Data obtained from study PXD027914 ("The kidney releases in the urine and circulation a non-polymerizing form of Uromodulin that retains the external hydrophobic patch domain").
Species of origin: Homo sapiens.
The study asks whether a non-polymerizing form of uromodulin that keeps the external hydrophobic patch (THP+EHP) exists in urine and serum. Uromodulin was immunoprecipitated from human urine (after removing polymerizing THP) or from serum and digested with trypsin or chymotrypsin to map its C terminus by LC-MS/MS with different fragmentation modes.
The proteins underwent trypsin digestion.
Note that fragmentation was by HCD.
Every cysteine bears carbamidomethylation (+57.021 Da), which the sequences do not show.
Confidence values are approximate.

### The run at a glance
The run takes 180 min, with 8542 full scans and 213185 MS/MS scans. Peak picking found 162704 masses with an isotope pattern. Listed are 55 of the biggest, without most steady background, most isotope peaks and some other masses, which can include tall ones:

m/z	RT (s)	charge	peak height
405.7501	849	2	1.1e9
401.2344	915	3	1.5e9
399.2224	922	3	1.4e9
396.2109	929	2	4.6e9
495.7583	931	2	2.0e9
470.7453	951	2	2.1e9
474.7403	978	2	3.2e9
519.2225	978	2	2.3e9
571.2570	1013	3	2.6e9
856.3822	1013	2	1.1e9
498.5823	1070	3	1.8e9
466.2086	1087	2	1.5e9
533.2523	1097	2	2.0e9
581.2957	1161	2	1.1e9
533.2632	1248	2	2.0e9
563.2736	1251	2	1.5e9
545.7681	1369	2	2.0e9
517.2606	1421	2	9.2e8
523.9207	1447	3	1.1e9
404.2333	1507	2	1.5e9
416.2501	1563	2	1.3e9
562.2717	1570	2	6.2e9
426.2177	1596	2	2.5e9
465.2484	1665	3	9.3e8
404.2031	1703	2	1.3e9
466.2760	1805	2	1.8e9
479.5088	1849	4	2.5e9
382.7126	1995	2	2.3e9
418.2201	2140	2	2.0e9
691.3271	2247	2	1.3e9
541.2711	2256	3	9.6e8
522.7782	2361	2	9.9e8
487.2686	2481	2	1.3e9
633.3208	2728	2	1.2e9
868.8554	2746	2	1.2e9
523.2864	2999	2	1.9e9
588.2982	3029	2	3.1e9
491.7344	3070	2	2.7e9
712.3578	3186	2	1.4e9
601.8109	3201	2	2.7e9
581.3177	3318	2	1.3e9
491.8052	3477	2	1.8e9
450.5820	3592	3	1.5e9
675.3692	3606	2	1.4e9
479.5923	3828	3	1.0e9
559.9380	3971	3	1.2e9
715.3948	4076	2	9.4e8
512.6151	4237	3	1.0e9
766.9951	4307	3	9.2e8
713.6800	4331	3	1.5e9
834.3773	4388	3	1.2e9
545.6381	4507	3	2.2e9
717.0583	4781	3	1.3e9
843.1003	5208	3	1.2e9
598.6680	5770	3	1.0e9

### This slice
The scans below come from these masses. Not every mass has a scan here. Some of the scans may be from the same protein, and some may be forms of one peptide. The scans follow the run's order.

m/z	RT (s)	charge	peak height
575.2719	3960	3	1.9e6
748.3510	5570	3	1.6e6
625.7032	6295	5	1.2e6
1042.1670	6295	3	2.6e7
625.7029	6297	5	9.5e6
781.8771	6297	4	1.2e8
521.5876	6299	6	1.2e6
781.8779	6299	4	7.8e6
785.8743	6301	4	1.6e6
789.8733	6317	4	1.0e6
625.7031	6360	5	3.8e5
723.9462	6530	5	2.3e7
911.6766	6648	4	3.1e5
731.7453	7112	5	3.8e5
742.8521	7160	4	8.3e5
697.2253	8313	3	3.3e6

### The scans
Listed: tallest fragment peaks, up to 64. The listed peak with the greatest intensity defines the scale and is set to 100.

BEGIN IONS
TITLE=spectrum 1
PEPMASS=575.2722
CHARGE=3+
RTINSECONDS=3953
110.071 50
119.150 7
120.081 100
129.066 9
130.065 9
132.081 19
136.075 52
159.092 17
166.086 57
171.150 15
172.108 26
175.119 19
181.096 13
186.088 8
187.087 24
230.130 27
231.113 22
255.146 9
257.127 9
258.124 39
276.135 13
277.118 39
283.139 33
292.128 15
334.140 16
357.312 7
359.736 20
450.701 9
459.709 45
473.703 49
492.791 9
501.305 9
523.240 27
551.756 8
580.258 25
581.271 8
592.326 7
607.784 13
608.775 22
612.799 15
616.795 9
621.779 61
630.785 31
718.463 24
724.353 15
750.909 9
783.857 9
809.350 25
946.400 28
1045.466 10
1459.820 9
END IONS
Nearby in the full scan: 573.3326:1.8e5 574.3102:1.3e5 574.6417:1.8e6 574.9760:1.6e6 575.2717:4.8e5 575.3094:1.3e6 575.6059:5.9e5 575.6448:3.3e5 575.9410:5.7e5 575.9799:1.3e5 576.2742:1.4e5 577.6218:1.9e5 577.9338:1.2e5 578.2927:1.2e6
Peak annotations: immonium H 110.071 | immonium F 120.081 | y1 166.086 | int GQ 186.088 | y2-H2O 276.135 | y2-NH3 277.118 | y3-NH3 334.140 | b8^2 473.703 | b9^2 523.240 | b10^2 551.756 | b11^2 580.258 | b12-H2O^2 621.779 | b12^2 630.785 | b7 809.350 | b8 946.400 | b9 1045.466
Matches:
* DTDRFSSHVGGTLGQF (90%)
Protein: Inter-alpha-trypsin inhibitor heavy chain H4 (ITIH4, Q14624)

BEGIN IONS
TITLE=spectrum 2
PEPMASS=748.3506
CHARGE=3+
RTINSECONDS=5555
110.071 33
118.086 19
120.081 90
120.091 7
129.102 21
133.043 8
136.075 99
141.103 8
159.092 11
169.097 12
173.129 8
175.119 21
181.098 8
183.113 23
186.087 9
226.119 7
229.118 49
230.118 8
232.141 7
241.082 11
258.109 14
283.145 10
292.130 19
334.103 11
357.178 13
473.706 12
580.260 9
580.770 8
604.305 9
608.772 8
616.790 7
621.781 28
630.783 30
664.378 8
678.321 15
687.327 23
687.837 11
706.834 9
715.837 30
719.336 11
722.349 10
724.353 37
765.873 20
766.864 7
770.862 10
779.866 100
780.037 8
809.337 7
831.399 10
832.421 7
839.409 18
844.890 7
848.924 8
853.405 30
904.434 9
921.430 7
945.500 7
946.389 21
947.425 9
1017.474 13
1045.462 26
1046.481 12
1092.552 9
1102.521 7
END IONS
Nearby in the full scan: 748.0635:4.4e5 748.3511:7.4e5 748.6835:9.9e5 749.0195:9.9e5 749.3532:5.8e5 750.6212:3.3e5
Relative to scan 1, this peptide measures about 519.24 Da heavier. Recurring here: scan 1's b7, b8^2, b9, b11^2 and b12^2.
Peak annotations: immonium H 110.071 | y1 118.086 | immonium F 120.081 | immonium Y 136.075 | int GQ 186.087 | y2-H2O 229.118 | int QE 258.109 | int YQ 292.130 | y3-H2O 357.178 | b8^2 473.706 | b11^2 580.260 | b12-H2O^2 621.781 | b12^2 630.783 | b13-H2O^2 678.321 | b13^2 687.327 | b14-H2O^2 706.834 | b14^2 715.837 | b15-H2O^2 770.862 | b15^2 779.866 | b7 809.337 | b16-NH3^2 844.890 | b16^2 853.405 | a9 1017.474 | b9 1045.462
Matches:
* DTDRFSSHVGGTLGQFYQEV (99%)
Protein: Inter-alpha-trypsin inhibitor heavy chain H4 (ITIH4, Q14624)

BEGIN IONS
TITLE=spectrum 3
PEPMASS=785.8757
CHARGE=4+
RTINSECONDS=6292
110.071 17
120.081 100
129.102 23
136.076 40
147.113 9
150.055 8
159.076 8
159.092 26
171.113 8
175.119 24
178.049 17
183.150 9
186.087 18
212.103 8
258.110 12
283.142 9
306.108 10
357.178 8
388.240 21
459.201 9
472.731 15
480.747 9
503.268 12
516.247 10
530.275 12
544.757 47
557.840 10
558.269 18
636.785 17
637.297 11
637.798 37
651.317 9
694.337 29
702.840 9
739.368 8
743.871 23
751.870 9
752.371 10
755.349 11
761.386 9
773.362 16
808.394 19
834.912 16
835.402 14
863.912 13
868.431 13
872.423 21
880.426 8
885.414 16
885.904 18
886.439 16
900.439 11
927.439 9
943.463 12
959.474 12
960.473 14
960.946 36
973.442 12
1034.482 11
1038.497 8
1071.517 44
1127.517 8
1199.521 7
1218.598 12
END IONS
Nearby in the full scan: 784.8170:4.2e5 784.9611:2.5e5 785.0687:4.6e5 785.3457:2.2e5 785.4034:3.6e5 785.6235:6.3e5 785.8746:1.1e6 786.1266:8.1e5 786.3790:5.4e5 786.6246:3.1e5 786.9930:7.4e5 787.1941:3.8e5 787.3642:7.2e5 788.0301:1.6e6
Peak annotations: -
Matches: unidentified

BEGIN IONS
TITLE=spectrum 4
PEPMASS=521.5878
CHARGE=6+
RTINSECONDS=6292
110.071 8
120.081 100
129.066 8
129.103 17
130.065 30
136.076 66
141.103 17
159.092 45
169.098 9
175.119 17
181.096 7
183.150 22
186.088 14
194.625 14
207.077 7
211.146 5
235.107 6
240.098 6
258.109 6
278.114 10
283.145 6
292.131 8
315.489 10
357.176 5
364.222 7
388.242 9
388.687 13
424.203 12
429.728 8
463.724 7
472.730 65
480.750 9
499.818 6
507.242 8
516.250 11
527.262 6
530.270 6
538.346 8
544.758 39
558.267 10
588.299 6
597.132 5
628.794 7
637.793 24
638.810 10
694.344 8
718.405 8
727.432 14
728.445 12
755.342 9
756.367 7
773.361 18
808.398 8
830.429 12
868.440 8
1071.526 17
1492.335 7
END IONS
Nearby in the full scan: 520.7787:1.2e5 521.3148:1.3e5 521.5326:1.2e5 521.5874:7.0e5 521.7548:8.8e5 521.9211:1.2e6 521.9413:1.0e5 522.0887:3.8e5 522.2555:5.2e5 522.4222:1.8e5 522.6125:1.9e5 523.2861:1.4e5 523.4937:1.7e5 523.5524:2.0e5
Peak annotations: immonium H 110.071 | immonium F 120.081 | immonium Y 136.076 | int PA-CO 141.103 | immonium W 159.092 | int PA 169.098 | y1 175.119 | int GQ 186.088 | y3^2 194.625 | b2 235.107 | int QE-H2O 240.098 | int QE 258.109 | int YQ 292.131 | y9^3 315.489 | int QEV 357.176 | y3 388.242 | y7^2 388.687 | y8^2 424.203 | y9-H2O^2 463.724 | y9^2 472.730 | y10-H2O^2 507.242 | y10^2 516.250 | b11-H2O^2 527.262 | a5 530.270 | y11^2 544.758 | b5 558.267 | y12-H2O^2 628.794 | y12^2 637.793 | y13^2 694.344 | b8-H2O 755.342 | b8 773.361 | y15^2 808.398 | b9-H2O 868.440 | b11 1071.526
Matches:
* FSSHVGGTLGQFYQEVLWGSPAASDDGRR (99%)
Protein: Inter-alpha-trypsin inhibitor heavy chain H4 (ITIH4, Q14624)

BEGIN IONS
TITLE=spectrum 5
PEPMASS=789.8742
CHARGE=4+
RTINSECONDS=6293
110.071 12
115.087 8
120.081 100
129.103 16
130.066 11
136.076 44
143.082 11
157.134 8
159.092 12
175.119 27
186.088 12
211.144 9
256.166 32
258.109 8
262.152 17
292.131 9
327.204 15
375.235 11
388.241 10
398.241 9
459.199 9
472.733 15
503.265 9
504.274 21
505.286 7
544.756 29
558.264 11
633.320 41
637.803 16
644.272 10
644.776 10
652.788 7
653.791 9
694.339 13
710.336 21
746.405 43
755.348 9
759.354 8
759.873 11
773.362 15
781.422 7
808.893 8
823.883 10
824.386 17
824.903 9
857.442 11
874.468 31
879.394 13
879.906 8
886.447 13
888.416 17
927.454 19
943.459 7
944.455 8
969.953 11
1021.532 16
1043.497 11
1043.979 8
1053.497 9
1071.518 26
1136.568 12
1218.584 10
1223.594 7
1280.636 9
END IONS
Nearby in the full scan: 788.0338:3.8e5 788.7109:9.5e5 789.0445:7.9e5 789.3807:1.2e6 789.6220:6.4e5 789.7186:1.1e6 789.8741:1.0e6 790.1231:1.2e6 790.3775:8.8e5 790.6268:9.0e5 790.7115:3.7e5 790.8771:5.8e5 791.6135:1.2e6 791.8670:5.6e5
Against scan 4, this peptide measures about 31.98 Da heavier. Recurring here: that scan's b5, b8, b11, y1, y3, y9^2 and y11^2. Moved by the same mass, divided by the ion's charge: that scan's y12^2 to 653.791, y13^2 to 710.336, y15^2 to 824.386.
Peak annotations: immonium H 110.071 | int AA-CO 115.087 | immonium F 120.081 | immonium Y 136.076 | int AA 143.082 | immonium W 159.092 | y1 175.119 | int GQ 186.088 | int QE 258.109 | int YQ 292.131 | y3 388.241 | b4 459.199 | y9^2 472.733 | y4 503.265 | y11^2 544.756 | b5 558.264 | y12-H2O^2 644.776 | y12^2 653.791 | y13^2 710.336 | b14^2 755.348 | y14^2 759.873 | b8 773.362 | y15^2 824.386 | y16-NH3^2 879.906 | b9 886.447 | y16^2 888.416 | b10 943.459 | y9 944.455 | y17^2 969.953 | y18^2 1043.497 | b11-H2O 1053.497 | b11 1071.518 | b12 1218.584
Matches:
* FSSHVGGTLGQFYQEVLW[Dioxidation]GSPAASDDGRR (85%)
Protein: Inter-alpha-trypsin inhibitor heavy chain H4 (ITIH4, Q14624)

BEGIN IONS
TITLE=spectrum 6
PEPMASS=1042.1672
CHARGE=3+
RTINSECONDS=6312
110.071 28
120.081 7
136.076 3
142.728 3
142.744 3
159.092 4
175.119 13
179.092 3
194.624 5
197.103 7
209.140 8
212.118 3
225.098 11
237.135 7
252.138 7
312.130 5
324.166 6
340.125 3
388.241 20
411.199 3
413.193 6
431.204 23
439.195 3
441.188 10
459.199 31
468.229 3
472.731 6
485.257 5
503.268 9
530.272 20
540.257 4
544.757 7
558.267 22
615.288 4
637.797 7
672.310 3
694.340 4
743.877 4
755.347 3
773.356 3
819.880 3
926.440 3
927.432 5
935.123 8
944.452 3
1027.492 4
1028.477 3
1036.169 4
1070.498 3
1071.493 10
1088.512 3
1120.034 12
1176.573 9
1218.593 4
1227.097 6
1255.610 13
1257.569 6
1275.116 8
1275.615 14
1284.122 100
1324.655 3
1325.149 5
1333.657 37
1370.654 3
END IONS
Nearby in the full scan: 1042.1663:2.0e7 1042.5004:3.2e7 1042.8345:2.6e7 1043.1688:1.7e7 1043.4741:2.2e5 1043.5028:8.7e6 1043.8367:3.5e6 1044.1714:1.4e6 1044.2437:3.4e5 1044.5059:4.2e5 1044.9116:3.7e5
Same neutral mass as scan 4, at another charge and at about the same time. Recurring here: scan 4's b8, y1, y3, y3^2, y9^2, y11^2, y12^2 and y13^2.
Peak annotations: immonium H 110.071 | immonium F 120.081 | immonium Y 136.076 | immonium W 159.092 | y1 175.119 | y3^2 194.624 | int SH-CO 197.103 | int HV-CO 209.140 | int SH 225.098 | int HV 237.135 | y4^2 252.138 | int SSH 312.130 | int SHV 324.166 | y3 388.241 | int SSHV 411.199 | a4 431.204 | int QFY 439.195 | b4-H2O 441.188 | b4 459.199 | y9^2 472.731 | y4-H2O 485.257 | y4 503.268 | a5 530.272 | b5-H2O 540.257 | y11^2 544.757 | b5 558.267 | b6 615.288 | y12^2 637.797 | b7 672.310 | y13^2 694.340 | y14^2 743.877 | b8 773.356 | b15^2 819.880 | y9-H2O 926.440 | y9-NH3 927.432 | y26^3 935.123 | y9 944.452 | y18^2 1027.492 | p-H2O^3 1036.169 | y11-H2O 1070.498 | y11 1088.512 | y20^2 1120.034 | y21^2 1176.573 | b12 1218.593 | y22^2 1227.097 | y23^2 1255.610 | y12-NH3 1257.569 | y24-H2O^2 1275.116 | y24-NH3^2 1275.615 | y24^2 1284.122 | y25-H2O^2 1324.655 | y25-NH3^2 1325.149 | y25^2 1333.657 | y13-NH3 1370.654
Matches:
* FSSHVGGTLGQFYQEVLWGSPAASDDGRR (99%)
Protein: Inter-alpha-trypsin inhibitor heavy chain H4 (ITIH4, Q14624)

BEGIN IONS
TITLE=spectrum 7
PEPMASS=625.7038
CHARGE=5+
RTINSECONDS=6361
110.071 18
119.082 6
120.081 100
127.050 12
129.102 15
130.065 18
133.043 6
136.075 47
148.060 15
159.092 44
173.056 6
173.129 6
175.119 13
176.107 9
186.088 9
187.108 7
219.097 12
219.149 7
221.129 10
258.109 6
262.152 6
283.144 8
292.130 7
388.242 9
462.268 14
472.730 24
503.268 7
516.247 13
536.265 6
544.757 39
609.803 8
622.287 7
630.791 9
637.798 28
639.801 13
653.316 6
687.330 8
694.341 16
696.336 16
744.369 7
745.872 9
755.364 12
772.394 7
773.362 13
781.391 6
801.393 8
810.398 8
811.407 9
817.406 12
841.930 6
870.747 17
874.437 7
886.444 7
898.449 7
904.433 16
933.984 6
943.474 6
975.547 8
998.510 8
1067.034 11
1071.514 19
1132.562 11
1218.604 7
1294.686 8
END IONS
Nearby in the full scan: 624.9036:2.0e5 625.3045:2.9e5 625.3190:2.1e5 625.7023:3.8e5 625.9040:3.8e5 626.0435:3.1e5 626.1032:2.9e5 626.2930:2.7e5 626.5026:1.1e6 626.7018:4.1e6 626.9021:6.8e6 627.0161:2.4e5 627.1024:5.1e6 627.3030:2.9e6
The same neutral mass as scan 4, at another charge. Recurring here: that scan's b11, y1, y3, y9^2, y10^2, y11^2, y12^2 and y13^2.
Peak annotations: immonium H 110.071 | immonium F 120.081 | immonium Y 136.075 | immonium W 159.092 | int DG 173.056 | y1 175.119 | int GQ 186.088 | int QE 258.109 | y8^3 283.144 | int YQ 292.130 | y3 388.242 | y9^2 472.730 | y4 503.268 | y10^2 516.247 | b11^2 536.265 | y11^2 544.757 | b12^2 609.803 | p-NH3^5 622.287 | y12^2 637.798 | y6-H2O 687.330 | y13^2 694.341 | b14^2 755.364 | b8 773.362 | b9 886.444 | b10 943.474 | b11 1071.514 | b12 1218.604
Matches:
* FSSHVGGTLGQFYQEVLWGSPAASDDGRR (99%)
Protein: Inter-alpha-trypsin inhibitor heavy chain H4 (ITIH4, Q14624)

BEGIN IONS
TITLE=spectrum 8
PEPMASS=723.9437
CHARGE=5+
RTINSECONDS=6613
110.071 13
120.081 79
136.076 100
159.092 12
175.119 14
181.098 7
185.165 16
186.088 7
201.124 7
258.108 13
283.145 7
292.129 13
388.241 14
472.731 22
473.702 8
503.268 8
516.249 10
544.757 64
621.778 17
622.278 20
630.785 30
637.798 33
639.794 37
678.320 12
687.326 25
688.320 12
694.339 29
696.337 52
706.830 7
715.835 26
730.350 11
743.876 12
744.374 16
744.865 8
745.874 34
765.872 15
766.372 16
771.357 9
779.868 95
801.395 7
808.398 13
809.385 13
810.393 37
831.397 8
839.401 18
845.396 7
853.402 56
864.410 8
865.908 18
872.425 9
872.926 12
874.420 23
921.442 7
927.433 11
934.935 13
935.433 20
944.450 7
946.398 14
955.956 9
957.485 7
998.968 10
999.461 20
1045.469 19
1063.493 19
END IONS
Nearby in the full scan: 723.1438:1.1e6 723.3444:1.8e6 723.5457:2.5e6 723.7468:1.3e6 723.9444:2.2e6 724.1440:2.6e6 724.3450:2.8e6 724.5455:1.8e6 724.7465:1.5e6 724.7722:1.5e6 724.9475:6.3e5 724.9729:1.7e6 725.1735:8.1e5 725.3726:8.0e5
Compared with scan 4, this peptide measures about 491.20 Da heavier. The peaks in common include that scan's y1, y3, y9^2, y10^2 and y11^2.
Peak annotations: immonium H 110.071 | immonium F 120.081 | immonium Y 136.076 | immonium W 159.092 | y1 175.119 | int GQ 186.088 | int QE 258.108 | int YQ 292.129 | y3 388.241 | y9^2 472.731 | b8^2 473.702 | y4 503.268 | y10^2 516.249 | y11^2 544.757 | b12-H2O^2 621.778 | b12-NH3^2 622.278 | b12^2 630.785 | y12^2 639.794 | b13-H2O^2 678.320 | b13^2 687.326 | y13^2 696.337 | b14-H2O^2 706.830 | b14^2 715.835 | y14^2 745.874 | b15-NH3^2 771.357 | b15^2 779.868 | y15-H2O^2 801.395 | y15^2 810.393 | b16^2 853.402 | y16-NH3^2 865.908 | y16^2 874.420 | y9-NH3 927.433 | b17^2 934.935 | b17^2 iso1 935.433 | y9 944.450 | b8 946.398 | y17^2 955.956 | b18^2 998.968 | b18^2 iso1 999.461 | b9 1045.469 | b19^2 1063.493
Matches:
* DTDRFSSHVGGTLGQFYQEVLW[Trp->Kynurenin]GSPAASDDGRR (90%)
Protein: Inter-alpha-trypsin inhibitor heavy chain H4 (ITIH4, Q14624)

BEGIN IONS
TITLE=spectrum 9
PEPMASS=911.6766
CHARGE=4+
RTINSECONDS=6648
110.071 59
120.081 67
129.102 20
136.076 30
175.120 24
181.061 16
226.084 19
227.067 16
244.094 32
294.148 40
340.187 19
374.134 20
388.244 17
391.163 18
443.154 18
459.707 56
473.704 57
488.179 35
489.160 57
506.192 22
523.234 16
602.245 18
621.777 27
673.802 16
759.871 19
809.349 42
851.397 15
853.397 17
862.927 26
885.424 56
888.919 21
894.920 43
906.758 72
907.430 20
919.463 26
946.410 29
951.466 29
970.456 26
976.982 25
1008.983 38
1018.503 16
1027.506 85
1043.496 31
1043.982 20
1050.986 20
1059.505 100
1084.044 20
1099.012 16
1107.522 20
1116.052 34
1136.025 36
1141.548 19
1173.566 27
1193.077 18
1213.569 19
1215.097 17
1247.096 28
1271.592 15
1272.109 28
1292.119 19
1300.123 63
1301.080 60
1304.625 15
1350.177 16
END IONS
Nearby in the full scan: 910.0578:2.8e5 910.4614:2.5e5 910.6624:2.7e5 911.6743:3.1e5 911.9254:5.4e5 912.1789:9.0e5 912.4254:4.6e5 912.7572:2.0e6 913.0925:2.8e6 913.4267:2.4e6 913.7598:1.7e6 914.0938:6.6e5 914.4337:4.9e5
Peak annotations: immonium H 110.071 | immonium F 120.081 | immonium Y 136.076 | y1 175.120 | y3 388.244 | b8^2 473.704 | b9^2 523.234 | b12-H2O^2 621.777 | y14^2 759.871 | b7 809.349 | b16^2 853.397 | p-NH3^4 907.430 | b8 946.410 | y18^2 1043.496 | y19-NH3^2 1099.012 | y19^2 1107.522 | y20^2 1136.025 | y23^2 1271.592 | y24^2 1300.123
Matches:
* DTDRFSSHVGGTLGQFYQEVLW[Dioxidation]GSPAASDDGRR (30%)
Protein: Inter-alpha-trypsin inhibitor heavy chain H4 (ITIH4, Q14624), if the peptide is right

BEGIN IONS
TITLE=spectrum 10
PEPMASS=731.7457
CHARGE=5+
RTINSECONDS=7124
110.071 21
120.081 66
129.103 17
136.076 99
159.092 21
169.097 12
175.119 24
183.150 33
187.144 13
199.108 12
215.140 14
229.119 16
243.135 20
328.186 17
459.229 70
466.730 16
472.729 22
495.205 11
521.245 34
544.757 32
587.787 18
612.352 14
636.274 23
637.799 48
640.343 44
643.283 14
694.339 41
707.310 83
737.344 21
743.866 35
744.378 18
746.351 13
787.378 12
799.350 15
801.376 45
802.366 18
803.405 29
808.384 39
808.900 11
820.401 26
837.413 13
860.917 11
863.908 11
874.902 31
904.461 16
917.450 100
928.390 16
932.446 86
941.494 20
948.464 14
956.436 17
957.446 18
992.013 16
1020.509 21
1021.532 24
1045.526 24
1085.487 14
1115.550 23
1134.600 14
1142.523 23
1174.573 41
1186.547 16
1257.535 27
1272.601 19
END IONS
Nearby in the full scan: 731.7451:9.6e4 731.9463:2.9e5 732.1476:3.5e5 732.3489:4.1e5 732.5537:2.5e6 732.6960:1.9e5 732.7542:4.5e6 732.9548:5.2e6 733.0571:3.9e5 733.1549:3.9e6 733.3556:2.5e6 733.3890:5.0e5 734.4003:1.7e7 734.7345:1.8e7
Peak annotations: -
Matches: unknown

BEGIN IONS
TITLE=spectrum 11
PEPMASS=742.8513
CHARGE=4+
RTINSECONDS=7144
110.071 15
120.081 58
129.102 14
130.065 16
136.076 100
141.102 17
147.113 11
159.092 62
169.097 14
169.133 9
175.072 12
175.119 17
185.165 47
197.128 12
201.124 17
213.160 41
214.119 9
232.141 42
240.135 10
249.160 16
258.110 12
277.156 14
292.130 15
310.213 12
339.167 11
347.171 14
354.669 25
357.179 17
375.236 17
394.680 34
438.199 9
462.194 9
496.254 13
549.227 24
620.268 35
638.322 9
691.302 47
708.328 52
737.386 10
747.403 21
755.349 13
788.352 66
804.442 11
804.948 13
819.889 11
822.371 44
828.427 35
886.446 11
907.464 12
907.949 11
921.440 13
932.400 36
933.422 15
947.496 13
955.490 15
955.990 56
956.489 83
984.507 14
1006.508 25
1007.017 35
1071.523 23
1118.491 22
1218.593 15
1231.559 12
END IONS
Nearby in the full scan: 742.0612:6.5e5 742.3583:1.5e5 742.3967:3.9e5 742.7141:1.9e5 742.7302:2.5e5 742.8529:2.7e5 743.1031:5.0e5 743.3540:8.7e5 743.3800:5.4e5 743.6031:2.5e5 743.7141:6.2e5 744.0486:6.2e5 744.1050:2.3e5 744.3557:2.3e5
Relative to scan 6, this peptide measures about 156.10 Da lighter. Recurring here: that scan's b12, b15^2 and y1. Moved by the same mass, divided by the ion's charge: that scan's y3 to 232.141 (y2 here), y4 to 347.171 (y3 here), y9 to 788.352 (y8 here), y9^2 to 394.680 (y8^2 here), y11 to 932.400 (y10 here).
Peak annotations: immonium H 110.071 | immonium F 120.081 | immonium Y 136.076 | int PA-CO 141.102 | immonium W 159.092 | int PA 169.097 | int SS 175.072 | y1 175.119 | int VL-CO 185.165 | int VL 213.160 | int VGG 214.119 | y2 232.141 | int PAA 240.135 | int QE 258.110 | int YQ 292.130 | int QEV-H2O 339.167 | y3 347.171 | int QEV 357.179 | y8^2 394.680 | y9^2 438.199 | y4 462.194 | y5 549.227 | y6 620.268 | y7 691.302 | b14^2 755.349 | y8 788.352 | b15^2 819.889 | b9 886.446 | y10 932.400 | b11 1071.523 | y11 1118.491 | b12 1218.593 | y12 1231.559
Matches:
* FSSHVGGTLGQFYQEVLWGSPAASDDGR (99%)
Protein: Inter-alpha-trypsin inhibitor heavy chain H4 (ITIH4, Q14624)

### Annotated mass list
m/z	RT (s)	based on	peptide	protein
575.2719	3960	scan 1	DTDRFSSHVGGTLGQF	ITIH4
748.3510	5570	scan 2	DTDRFSSHVGGTLGQFYQEV	ITIH4
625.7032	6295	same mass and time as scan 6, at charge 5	FSSHVGGTLGQFYQEVLWGSPAASDDGRR	ITIH4
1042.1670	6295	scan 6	FSSHVGGTLGQFYQEVLWGSPAASDDGRR	ITIH4
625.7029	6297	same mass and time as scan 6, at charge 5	FSSHVGGTLGQFYQEVLWGSPAASDDGRR	ITIH4
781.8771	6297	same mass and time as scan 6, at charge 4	FSSHVGGTLGQFYQEVLWGSPAASDDGRR	ITIH4
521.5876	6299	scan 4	FSSHVGGTLGQFYQEVLWGSPAASDDGRR	ITIH4
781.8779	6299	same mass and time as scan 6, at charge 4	FSSHVGGTLGQFYQEVLWGSPAASDDGRR	ITIH4
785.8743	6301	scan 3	not assigned	-
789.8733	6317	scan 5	FSSHVGGTLGQFYQEVLW[Dioxidation]GSPAASDDGRR	ITIH4
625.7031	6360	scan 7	FSSHVGGTLGQFYQEVLWGSPAASDDGRR	ITIH4
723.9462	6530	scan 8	DTDRFSSHVGGTLGQFYQEVLW[Trp->Kynurenin]GSPAASDDGRR	ITIH4
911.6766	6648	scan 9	DTDRFSSHVGGTLGQFYQEVLW[Dioxidation]GSPAASDDGRR (only a guess)	ITIH4, if the peptide is right
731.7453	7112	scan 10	not assigned	-
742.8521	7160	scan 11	FSSHVGGTLGQFYQEVLWGSPAASDDGR	ITIH4
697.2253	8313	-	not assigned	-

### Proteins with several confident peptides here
- Scans 1, 2, 4, 5, 6, 7, 8 and 11: 5 peptides of Inter-alpha-trypsin inhibitor heavy chain H4 (ITIH4, Q14624). These scans cover residues 863-895 of its 930 residues. Scan 9 may belong here too.